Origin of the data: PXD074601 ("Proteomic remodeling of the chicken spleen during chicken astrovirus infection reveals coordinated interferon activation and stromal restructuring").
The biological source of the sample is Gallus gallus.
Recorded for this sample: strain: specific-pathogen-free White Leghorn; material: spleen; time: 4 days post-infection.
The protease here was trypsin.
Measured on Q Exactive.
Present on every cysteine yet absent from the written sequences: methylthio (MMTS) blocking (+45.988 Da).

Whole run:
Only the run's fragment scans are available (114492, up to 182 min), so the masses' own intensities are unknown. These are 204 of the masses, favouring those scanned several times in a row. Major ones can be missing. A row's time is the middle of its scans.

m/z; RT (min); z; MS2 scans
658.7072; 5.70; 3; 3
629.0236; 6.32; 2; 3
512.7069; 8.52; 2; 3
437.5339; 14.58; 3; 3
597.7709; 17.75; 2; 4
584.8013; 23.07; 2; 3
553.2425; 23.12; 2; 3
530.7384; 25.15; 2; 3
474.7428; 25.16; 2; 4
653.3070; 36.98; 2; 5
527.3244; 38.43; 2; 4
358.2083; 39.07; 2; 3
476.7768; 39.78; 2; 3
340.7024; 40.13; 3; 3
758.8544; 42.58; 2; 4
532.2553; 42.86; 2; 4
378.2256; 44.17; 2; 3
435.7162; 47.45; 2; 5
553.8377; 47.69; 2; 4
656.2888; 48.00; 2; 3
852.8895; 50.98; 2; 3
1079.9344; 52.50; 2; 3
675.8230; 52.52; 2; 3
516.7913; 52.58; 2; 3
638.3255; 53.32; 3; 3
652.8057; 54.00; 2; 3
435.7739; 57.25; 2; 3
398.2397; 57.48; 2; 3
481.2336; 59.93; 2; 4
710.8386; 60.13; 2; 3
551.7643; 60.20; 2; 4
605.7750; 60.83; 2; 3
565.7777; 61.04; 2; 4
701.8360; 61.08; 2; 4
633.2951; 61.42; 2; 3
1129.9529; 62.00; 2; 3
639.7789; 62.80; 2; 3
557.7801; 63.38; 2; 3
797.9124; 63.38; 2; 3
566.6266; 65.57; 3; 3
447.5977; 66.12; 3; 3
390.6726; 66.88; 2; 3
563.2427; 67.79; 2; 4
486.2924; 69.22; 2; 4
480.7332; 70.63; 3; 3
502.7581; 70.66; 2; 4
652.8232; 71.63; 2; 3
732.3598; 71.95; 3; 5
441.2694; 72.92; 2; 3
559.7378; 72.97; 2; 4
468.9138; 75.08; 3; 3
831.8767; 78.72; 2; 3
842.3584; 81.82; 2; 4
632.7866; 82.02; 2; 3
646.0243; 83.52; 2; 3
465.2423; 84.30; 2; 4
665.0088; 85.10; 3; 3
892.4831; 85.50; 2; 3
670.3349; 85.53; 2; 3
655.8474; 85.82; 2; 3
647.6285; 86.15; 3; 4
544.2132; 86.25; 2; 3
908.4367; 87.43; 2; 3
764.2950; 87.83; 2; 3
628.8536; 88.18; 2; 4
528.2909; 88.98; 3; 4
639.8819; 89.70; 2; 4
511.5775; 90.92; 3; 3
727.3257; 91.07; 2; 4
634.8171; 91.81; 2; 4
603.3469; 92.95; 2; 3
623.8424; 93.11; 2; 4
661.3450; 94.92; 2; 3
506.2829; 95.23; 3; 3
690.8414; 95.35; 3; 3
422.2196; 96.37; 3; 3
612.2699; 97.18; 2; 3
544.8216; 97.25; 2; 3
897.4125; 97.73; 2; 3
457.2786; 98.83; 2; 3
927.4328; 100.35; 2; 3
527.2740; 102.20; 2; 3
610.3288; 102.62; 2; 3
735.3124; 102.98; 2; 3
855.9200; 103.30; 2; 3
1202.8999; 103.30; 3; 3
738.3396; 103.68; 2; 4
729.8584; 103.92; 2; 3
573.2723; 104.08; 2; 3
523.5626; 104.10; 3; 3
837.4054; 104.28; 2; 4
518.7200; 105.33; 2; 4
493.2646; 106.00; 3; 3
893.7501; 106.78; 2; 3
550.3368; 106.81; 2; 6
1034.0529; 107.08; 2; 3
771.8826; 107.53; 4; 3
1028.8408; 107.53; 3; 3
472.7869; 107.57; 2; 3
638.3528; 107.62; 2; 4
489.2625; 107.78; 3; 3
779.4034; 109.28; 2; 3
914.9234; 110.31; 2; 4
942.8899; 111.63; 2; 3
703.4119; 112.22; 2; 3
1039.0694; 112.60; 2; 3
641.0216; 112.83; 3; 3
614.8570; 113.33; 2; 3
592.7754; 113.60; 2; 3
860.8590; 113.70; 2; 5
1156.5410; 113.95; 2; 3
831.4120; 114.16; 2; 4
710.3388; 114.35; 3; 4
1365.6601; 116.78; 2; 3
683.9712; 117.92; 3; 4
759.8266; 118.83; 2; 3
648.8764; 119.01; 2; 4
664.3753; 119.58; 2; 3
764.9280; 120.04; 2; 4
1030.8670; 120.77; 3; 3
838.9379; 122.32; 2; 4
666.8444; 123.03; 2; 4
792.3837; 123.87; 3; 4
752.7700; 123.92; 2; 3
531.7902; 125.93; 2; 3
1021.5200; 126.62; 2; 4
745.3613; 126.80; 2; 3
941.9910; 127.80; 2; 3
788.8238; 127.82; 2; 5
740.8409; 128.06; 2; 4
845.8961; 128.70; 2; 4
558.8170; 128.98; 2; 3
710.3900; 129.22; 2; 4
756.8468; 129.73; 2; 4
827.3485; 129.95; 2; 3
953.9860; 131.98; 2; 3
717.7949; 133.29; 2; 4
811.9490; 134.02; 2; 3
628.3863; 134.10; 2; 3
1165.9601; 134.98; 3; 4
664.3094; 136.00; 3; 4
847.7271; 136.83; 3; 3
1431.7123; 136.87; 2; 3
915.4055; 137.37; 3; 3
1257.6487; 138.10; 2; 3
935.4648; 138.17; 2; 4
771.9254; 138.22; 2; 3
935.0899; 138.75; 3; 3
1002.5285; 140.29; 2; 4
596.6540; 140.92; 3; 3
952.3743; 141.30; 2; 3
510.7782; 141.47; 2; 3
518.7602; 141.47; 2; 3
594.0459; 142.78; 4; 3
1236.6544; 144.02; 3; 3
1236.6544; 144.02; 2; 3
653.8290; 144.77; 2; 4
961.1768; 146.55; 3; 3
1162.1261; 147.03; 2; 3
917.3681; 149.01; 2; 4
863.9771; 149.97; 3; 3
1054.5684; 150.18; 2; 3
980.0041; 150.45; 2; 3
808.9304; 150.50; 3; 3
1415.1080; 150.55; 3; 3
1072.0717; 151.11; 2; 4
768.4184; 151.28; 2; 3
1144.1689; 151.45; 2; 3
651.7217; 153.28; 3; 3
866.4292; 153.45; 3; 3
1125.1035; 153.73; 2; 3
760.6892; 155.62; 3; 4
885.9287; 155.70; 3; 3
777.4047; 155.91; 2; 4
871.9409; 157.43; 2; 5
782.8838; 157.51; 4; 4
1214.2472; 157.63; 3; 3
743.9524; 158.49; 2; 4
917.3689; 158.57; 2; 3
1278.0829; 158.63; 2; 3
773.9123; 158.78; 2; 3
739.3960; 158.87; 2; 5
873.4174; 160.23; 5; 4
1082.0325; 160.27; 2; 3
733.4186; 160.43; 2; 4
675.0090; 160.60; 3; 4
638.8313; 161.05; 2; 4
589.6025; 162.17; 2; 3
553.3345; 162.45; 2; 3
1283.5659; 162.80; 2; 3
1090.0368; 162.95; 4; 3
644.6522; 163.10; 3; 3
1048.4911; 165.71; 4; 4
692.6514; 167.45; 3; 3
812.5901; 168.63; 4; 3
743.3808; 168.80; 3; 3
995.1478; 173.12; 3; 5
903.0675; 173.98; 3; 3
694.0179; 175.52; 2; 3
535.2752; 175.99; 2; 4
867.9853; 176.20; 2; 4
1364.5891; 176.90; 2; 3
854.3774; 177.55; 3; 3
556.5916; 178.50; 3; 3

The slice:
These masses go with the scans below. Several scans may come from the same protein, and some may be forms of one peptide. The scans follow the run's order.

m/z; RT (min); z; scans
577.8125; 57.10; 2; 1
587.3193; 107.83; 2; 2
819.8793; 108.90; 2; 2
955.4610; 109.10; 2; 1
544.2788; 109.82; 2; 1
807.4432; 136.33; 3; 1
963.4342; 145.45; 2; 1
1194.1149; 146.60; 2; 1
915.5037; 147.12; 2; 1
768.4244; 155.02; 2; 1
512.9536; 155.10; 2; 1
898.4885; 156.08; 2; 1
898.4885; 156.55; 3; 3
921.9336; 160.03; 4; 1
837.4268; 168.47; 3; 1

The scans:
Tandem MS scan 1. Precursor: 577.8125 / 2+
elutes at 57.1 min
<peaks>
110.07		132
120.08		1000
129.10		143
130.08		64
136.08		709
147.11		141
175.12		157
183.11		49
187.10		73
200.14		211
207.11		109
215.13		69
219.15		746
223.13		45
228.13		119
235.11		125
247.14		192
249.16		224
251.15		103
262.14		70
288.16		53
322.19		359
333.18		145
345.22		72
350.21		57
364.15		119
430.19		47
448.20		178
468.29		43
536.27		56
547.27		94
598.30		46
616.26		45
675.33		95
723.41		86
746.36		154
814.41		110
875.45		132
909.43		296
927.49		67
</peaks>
Best candidate: NLITDVSQHK (0.90)
Source protein: Microtubule associated protein 1S (MAP1S, A0A8V1AF10)
Ions assigned:
| m/z | ion |
|---|---|
| 110.07 | imm(H) |
| 147.11 | y1 |
| 200.14 | a2 |
| 228.13 | b2 |
| 814.41 | y7 |
| 927.49 | y8 |

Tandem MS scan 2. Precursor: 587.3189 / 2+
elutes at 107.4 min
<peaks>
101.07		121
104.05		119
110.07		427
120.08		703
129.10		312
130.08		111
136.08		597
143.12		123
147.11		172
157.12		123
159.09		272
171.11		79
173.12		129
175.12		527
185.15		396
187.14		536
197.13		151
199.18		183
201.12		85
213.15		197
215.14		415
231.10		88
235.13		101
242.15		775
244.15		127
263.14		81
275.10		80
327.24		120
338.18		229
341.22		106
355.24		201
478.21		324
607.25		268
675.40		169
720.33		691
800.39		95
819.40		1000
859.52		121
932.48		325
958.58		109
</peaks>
Best candidate: GALIVLEGMDR (0.99)
Source protein: Thymidylate kinase (DTYMK, A0A1D5PKC2)
Ions assigned:
| m/z | ion |
|---|---|
| 101.07 | a2 |
| 104.05 | imm(M) |
| 175.12 | y1 |
| 242.15 | b3 |
| 355.24 | b4 |
| 478.21 | y4 |
| 607.25 | y5 |
| 720.33 | y6 |
| 819.40 | y7 |
| 932.48 | y8 |

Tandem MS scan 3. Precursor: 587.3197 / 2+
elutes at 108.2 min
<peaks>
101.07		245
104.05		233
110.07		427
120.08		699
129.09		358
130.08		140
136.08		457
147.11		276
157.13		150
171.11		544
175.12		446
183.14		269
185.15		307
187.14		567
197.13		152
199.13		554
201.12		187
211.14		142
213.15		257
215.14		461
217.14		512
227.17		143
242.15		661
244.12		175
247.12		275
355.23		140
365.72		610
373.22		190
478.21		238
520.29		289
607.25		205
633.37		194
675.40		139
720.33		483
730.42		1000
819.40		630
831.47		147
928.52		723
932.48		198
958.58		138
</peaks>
Same precursor as scan 2. Shared peaks include that scan's b3, b4, y4, y5, y6, y7 and y8.
Best candidate: GALIVLEGMDR (0.98)
Source protein: Thymidylate kinase (DTYMK, A0A1D5PKC2)
Ions assigned:
| m/z | ion |
|---|---|
| 101.07 | a2 |
| 104.05 | imm(M) |
| 242.15 | b3 |
| 355.23 | b4 |
| 478.21 | y4 |
| 607.25 | y5 |
| 720.33 | y6 |
| 819.40 | y7 |
| 932.48 | y8 |

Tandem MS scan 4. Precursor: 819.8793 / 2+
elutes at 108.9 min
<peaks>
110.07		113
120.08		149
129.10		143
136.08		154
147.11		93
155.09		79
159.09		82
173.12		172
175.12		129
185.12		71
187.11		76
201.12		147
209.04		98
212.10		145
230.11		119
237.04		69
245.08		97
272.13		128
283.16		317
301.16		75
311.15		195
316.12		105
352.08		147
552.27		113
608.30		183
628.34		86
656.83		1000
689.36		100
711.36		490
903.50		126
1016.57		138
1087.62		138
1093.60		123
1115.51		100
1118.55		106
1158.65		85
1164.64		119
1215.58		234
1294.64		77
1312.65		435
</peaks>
Best candidate: SCDEAALTLHYLEK (0.99)
Source protein: Microtubule associated protein 1S (MAP1S, A0A8V1AF10)
Ions assigned:
| m/z | ion |
|---|---|
| 110.07 | imm(H) |
| 136.08 | imm(Y) |
| 147.11 | y1 |
| 209.04 | a2 |
| 237.04 | b2 |
| 689.36 | y5 |
| 903.50 | y7 |
| 1016.57 | y8 |
| 1087.62 | y9 |
| 1158.65 | y10 |

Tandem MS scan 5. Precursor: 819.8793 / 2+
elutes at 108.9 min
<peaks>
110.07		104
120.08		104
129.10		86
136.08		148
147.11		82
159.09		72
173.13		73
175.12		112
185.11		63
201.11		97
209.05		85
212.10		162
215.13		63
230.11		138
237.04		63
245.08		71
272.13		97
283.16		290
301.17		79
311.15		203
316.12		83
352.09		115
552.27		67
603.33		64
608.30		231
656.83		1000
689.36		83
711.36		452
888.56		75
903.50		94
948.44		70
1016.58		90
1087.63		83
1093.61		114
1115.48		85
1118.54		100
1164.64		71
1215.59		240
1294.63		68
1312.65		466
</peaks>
The same precursor as scan 4 and at about the same time. Shared peaks include that scan's b2, y1, y5, y7 and y8.
Best candidate: SCDEAALTLHYLEK (0.90)
Source protein: Microtubule associated protein 1S (MAP1S, A0A8V1AF10)
Ions assigned:
| m/z | ion |
|---|---|
| 110.07 | imm(H) |
| 136.08 | imm(Y) |
| 147.11 | y1 |
| 237.04 | b2 |
| 689.36 | y5 |
| 903.50 | y7 |
| 1016.58 | y8 |

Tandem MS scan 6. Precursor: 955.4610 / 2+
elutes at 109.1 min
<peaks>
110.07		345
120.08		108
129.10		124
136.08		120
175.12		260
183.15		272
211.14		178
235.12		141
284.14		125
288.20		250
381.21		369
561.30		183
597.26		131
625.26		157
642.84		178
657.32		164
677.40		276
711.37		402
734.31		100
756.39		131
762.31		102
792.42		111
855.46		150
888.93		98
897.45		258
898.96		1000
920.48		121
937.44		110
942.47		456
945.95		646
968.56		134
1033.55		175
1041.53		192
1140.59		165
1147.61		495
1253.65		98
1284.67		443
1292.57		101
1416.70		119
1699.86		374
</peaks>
Best candidate: DSGLDHHNLQDFIELR as its M+1 isotope (0.99)
Source protein: Microtubule associated protein 1S (MAP1S, A0A8V1AF10)
Ions assigned:
| m/z | ion |
|---|---|
| 110.07 | imm(H) |
| 120.08 | imm(F) |
| 175.12 | y1 |
| 288.20 | y2 |
| 597.26 | a6 |
| 625.26 | b6 |
| 642.84 | y10++ |
| 677.40 | y5 |
| 711.37 | y11++ |
| 762.31 | b7 |
| 792.42 | y6 |
| 888.93 | y15-NH3++ |
| 897.45 | y15++ |
| 920.48 | y7 |
| 945.95 | precursor-H2O++ |
| 1033.55 | y8 |
| 1147.61 | y9 |
| 1284.67 | y10 |

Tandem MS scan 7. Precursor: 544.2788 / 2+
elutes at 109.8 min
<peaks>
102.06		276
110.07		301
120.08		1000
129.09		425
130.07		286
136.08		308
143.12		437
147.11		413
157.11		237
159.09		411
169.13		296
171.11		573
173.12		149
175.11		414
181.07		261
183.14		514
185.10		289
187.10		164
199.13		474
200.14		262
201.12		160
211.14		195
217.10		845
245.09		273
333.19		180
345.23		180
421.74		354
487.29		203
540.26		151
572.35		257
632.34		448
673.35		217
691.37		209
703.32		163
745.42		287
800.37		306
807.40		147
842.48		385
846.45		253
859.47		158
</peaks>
Best candidate: DEPLGELWK as its M+1 isotope (0.80)
Source protein: Thymidylate kinase (DTYMK, A0A1D5PKC2), if the peptide is right
Ions assigned:
| m/z | ion |
|---|---|
| 102.06 | imm(E) |
| 333.19 | y2 |
| 421.74 | y7++ |
| 632.34 | y5 |
| 745.42 | y6 |
| 842.48 | y7 |

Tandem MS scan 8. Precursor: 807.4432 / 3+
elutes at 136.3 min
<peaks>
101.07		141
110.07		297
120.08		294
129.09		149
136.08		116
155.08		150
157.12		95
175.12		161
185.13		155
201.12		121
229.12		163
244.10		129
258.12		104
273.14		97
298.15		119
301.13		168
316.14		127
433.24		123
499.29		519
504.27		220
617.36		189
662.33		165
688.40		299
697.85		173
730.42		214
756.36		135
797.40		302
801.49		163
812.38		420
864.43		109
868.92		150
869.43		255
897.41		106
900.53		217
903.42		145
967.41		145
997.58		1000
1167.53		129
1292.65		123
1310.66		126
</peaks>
Best candidate: IDSILVTHAGTDSLPGINSLLQR (0.90)
Source protein: Microtubule associated protein 1S (MAP1S, A0A8V1AF10)
Ions assigned:
| m/z | ion |
|---|---|
| 101.07 | imm(Q) |
| 110.07 | imm(H) |
| 155.08 | internal PG |
| 175.12 | y1 |
| 201.12 | a2 |
| 229.12 | b2 |
| 499.29 | y9++ |
| 504.27 | b10++ |
| 730.42 | y6 |
| 900.53 | y8 |
| 997.58 | y9 |
| 1292.65 | b13-H2O |
| 1310.66 | b13 |
Probably co-isolated: HYGVKPHDIFEANDLFENTNHTQVQSTLIALASQAK [z=5] - b2 301.13, y4 433.24, y6 617.36, y7 688.40, y8 801.49

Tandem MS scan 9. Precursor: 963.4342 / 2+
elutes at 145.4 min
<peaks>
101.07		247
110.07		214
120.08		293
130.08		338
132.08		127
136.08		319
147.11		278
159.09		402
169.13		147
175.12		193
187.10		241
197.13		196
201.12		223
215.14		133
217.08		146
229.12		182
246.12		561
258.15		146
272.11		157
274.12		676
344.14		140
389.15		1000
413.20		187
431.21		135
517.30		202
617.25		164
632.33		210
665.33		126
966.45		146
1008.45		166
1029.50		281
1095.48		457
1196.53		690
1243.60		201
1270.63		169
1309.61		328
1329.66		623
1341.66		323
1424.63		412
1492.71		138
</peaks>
Best candidate: SWDIDLTSCNLDEQLK (0.99)
Source protein: Microtubule associated protein 1S (MAP1S, A0A8V1AF10)
Ions assigned:
| m/z | ion |
|---|---|
| 101.07 | imm(Q) |
| 147.11 | y1 |
| 159.09 | imm(W) |
| 197.13 | internal LT-H2O |
| 201.12 | internal DI-CO |
| 215.14 | internal LT |
| 229.12 | internal DI |
| 246.12 | a2 |
| 274.12 | b2 |
| 344.14 | internal DID |
| 389.15 | b3 |
| 517.30 | y4 |
| 617.25 | b5 |
| 632.33 | y5 |
| 1008.45 | y8 |
| 1095.48 | y9 |
| 1196.53 | y10 |
| 1309.61 | y11 |
| 1424.63 | y12 |

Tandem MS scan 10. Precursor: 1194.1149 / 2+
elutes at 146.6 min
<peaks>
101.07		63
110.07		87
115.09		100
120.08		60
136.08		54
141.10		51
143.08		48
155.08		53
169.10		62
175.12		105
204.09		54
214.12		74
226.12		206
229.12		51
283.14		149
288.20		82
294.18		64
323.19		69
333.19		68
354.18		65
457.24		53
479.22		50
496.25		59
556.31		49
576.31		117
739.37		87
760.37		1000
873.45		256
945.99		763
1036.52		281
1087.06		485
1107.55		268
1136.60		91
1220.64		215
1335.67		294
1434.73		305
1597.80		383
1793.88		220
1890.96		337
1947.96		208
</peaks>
Best candidate: AAAPQGPPVYVDLAYLPGSWSAR as its M+1 isotope (0.99)
Source protein: Microtubule associated protein 1S (MAP1S, A0A8V1AF10)
Ions assigned:
| m/z | ion |
|---|---|
| 101.07 | imm(Q) |
| 115.09 | a2 |
| 136.08 | imm(Y) |
| 141.10 | internal AP-CO |
| 143.08 | b2 |
| 155.08 | internal GP |
| 169.10 | internal AP |
| 175.12 | y1 |
| 214.12 | b3 |
| 226.12 | internal PQ |
| 229.12 | internal DL |
| 283.14 | internal PQG |
| 294.18 | internal PPV |
| 333.19 | y3 |
| 354.18 | internal APQG |
| 457.24 | internal PPVY |
| 479.22 | b6-NH3 |
| 496.25 | b6 |
| 556.31 | internal PPVYV |
| 576.31 | internal PQGPPV |
| 760.37 | y7 |
| 873.45 | y8 |
| 945.99 | y17++ |
| 1036.52 | y9 |
| 1087.06 | y20++ |
| 1107.55 | y10 |
| 1220.64 | y11 |
| 1335.67 | y12 |
| 1434.73 | y13 |
| 1597.80 | y14 |
| 1890.96 | y17 |
| 1947.96 | y18 |

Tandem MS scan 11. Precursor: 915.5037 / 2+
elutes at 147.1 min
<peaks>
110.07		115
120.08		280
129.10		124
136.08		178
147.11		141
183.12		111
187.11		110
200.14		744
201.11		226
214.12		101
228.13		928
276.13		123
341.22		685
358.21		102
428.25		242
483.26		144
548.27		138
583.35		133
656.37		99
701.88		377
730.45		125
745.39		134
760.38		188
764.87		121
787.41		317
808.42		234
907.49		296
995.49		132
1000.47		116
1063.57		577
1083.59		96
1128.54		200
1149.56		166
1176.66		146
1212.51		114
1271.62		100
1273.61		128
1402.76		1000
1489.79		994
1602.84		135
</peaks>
Best candidate: NLISPELGVVFLNASEK (0.99)
Source protein: Microtubule associated protein 1S (MAP1S, A0A8V1AF10)
Ions assigned:
| m/z | ion |
|---|---|
| 120.08 | imm(F) |
| 129.10 | y1-H2O |
| 147.11 | y1 |
| 200.14 | a2 |
| 228.13 | b2 |
| 341.22 | b3 |
| 428.25 | b4 |
| 548.27 | y5 |
| 701.88 | y13++ |
| 745.39 | y14++ |
| 808.42 | y7 |
| 907.49 | y8 |
| 1063.57 | y10 |
| 1176.66 | y11 |
| 1402.76 | y13 |
| 1489.79 | y14 |

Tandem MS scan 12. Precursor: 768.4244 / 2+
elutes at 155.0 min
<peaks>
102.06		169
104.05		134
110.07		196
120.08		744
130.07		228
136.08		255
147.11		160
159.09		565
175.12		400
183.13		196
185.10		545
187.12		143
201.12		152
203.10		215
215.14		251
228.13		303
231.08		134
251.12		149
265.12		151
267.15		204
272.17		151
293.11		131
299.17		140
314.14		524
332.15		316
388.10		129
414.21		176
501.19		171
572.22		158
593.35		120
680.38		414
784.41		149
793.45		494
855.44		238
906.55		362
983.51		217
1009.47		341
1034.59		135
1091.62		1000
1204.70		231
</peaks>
Best candidate: TTEIGQLISAYLAR (0.99)
Source protein: Thymidylate kinase (DTYMK, A0A1D5PKC2)
Ions assigned:
| m/z | ion |
|---|---|
| 102.06 | imm(E) |
| 136.08 | imm(Y) |
| 175.12 | y1 |
| 201.12 | internal IS |
| 203.10 | b2 |
| 299.17 | internal IGQ |
| 314.14 | b3-H2O |
| 332.15 | b3 |
| 593.35 | y5 |
| 680.38 | y6 |
| 793.45 | y7 |
| 906.55 | y8 |
| 1034.59 | y9 |
| 1091.62 | y10 |
| 1204.70 | y11 |

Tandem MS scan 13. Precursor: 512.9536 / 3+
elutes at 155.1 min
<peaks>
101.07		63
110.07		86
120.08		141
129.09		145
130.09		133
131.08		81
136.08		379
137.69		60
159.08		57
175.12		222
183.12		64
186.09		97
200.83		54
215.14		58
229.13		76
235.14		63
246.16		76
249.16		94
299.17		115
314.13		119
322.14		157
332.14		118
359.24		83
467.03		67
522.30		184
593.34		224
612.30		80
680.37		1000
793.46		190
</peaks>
Best candidate: TTEIGQLISAYLAR as its M+1 isotope (0.99)
Source protein: Thymidylate kinase (DTYMK, A0A1D5PKC2)
Ions assigned:
| m/z | ion |
|---|---|
| 101.07 | imm(Q) |
| 131.08 | internal SA-CO |
| 136.08 | imm(Y) |
| 159.08 | internal SA |
| 175.12 | y1 |
| 186.09 | internal GQ |
| 229.13 | y2-NH3 |
| 246.16 | y2 |
| 299.17 | internal IGQ |
| 314.13 | b3-H2O |
| 322.14 | internal SAY |
| 332.14 | b3 |
| 359.24 | y3 |
| 522.30 | y4 |
| 593.34 | y5 |
| 612.30 | b6-H2O |
| 680.37 | y6 |
| 793.46 | y7 |

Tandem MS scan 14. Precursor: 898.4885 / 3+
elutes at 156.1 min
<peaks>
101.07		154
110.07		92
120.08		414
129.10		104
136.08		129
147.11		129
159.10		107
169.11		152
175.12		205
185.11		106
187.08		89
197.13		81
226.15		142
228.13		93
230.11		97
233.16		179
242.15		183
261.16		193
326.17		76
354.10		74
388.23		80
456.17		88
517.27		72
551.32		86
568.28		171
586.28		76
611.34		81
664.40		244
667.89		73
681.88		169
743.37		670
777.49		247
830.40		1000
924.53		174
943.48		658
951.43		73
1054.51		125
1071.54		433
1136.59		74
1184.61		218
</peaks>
Best candidate: QTDAGLPKPDLILFLQLSPEEAAAR (0.99)
Source protein: Thymidylate kinase (DTYMK, A0A1D5PKC2)
Ions assigned:
| m/z | ion |
|---|---|
| 101.07 | a1 |
| 120.08 | imm(F) |
| 175.12 | y1 |
| 230.11 | b2 |
| 233.16 | internal LF-CO |
| 242.15 | internal LQ |
| 261.16 | internal LF |
| 326.17 | internal PDL |
| 388.23 | y4 |
| 456.17 | b5-NH3 |
| 517.27 | y5 |
| 551.32 | internal PKPDL |
| 568.28 | b6-H2O |
| 586.28 | b6 |
| 664.40 | internal PKPDLI |
| 681.88 | b13++ |
| 743.37 | y7 |
| 830.40 | y8 |
| 943.48 | y9 |
| 1054.51 | y10-NH3 |
| 1071.54 | y10 |
| 1136.59 | b11 |

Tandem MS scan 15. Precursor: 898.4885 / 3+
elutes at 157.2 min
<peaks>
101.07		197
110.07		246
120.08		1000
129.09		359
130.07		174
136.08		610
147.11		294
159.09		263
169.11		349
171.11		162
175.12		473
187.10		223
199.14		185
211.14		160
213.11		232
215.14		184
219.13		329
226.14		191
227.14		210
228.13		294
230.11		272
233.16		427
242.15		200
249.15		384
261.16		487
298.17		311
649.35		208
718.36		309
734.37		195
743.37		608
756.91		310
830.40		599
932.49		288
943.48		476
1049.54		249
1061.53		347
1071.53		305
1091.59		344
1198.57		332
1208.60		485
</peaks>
The same precursor as scan 14. Recurring here: scan 14's b2, y1, y7, y8, y9 and y10.
Best candidate: QTDAGLPKPDLILFLQLSPEEAAAR (0.90)
Source protein: Thymidylate kinase (DTYMK, A0A1D5PKC2)
Ions assigned:
| m/z | ion |
|---|---|
| 101.07 | a1 |
| 120.08 | imm(F) |
| 175.12 | y1 |
| 230.11 | b2 |
| 242.15 | internal AGL |
| 743.37 | y7 |
| 830.40 | y8 |
| 943.48 | y9 |
| 1071.53 | y10 |

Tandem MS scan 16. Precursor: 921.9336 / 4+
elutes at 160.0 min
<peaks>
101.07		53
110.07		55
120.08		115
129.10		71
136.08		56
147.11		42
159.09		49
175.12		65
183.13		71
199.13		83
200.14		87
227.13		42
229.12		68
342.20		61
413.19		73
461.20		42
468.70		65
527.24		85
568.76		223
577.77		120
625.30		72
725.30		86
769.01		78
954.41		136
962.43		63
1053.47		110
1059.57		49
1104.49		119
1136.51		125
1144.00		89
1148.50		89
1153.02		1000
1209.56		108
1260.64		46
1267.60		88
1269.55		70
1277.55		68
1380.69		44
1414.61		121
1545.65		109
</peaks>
Best candidate: HQWGTDTQVTLIPTFDSLVMHEWYQETHER (0.90)
Source protein: Microtubule associated protein 1S (MAP1S, A0A8V1AF10)
Ions assigned:
| m/z | ion |
|---|---|
| 101.07 | imm(Q) |
| 110.07 | imm(H) |
| 120.08 | imm(F) |
| 136.08 | imm(Y) |
| 175.12 | y1 |
| 461.20 | internal PTFD |
| 468.70 | b8-H2O++ |
| 527.24 | b9++ |
| 568.76 | b10-H2O++ |
| 577.77 | b10++ |
| 625.30 | b11-H2O++ |
| 725.30 | b6 |
| 769.01 | y18+++ |
| 954.41 | b8 |
| 962.43 | y7 |
| 1053.47 | b9 |
| 1104.49 | y17++ |
| 1136.51 | b10-H2O |
| 1144.00 | y18-H2O++ |
| 1148.50 | y8 |
| 1153.02 | y18++ |
| 1209.56 | y19++ |
| 1267.60 | b11 |
| 1277.55 | y9 |
| 1380.69 | b12 |
| 1414.61 | y10 |
| 1545.65 | y11 |

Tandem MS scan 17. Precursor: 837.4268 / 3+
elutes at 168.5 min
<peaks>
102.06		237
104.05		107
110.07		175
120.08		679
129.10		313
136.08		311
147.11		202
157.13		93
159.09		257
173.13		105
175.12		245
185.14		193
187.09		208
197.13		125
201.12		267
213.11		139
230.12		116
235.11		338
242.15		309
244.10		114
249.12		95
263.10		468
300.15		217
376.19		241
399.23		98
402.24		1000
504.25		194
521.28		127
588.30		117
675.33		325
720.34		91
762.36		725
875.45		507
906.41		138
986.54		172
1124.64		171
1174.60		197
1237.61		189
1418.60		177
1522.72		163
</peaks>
Best candidate: DFIQIFTDKEVGEILSSADPSAK (0.99)
Source protein: Microtubule associated protein 1S (MAP1S, A0A8V1AF10)
Ions assigned:
| m/z | ion |
|---|---|
| 102.06 | imm(E) |
| 120.08 | imm(F) |
| 147.11 | y1 |
| 235.11 | a2 |
| 242.15 | internal IQ |
| 249.12 | internal FT |
| 263.10 | b2 |
| 300.15 | internal GEI |
| 376.19 | b3 |
| 399.23 | internal VGEI |
| 402.24 | y4 |
| 504.25 | b4 |
| 588.30 | y6 |
| 675.33 | y7 |
| 762.36 | y8 |
| 875.45 | y9 |
| 1174.60 | y12 |
| 1237.61 | b10 |

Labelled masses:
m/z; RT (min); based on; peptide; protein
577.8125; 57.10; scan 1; NLITDVSQHK; MAP1S
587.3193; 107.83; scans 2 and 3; GALIVLEGMDR; DTYMK
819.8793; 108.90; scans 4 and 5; SCDEAALTLHYLEK; MAP1S
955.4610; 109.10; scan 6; DSGLDHHNLQDFIELR as its M+1 isotope; MAP1S
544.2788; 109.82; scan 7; DEPLGELWK as its M+1 isotope (uncertain); DTYMK, if the peptide is right
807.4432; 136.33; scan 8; IDSILVTHAGTDSLPGINSLLQR; MAP1S
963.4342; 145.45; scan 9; SWDIDLTSCNLDEQLK; MAP1S
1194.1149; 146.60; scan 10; AAAPQGPPVYVDLAYLPGSWSAR as its M+1 isotope; MAP1S
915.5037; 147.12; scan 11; NLISPELGVVFLNASEK; MAP1S
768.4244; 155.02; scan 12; TTEIGQLISAYLAR; DTYMK
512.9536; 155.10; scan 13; TTEIGQLISAYLAR as its M+1 isotope; DTYMK
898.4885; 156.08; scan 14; QTDAGLPKPDLILFLQLSPEEAAAR; DTYMK
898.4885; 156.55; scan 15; QTDAGLPKPDLILFLQLSPEEAAAR; DTYMK
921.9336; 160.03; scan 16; HQWGTDTQVTLIPTFDSLVMHEWYQETHER; MAP1S
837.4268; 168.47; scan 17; DFIQIFTDKEVGEILSSADPSAK; MAP1S

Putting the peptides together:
- Scans 1, 4, 5, 6, 8, 9, 10, 11, 16 and 17: 9 peptides of Microtubule associated protein 1S (MAP1S, A0A8V1AF10). These scans cover residues 48-63, 109-118, 144-166, 181-196, 287-309, 332-348, 361-374, 1196-1218 and 1258-1287 of its 1316 residues.
- Scans 2, 3, 12, 13, 14 and 15: 3 peptides of Thymidylate kinase (DTYMK, A0A1D5PKC2). These scans cover residues 6-16, 46-59 and 119-143 of its 212 residues. Scan 7 may belong here too.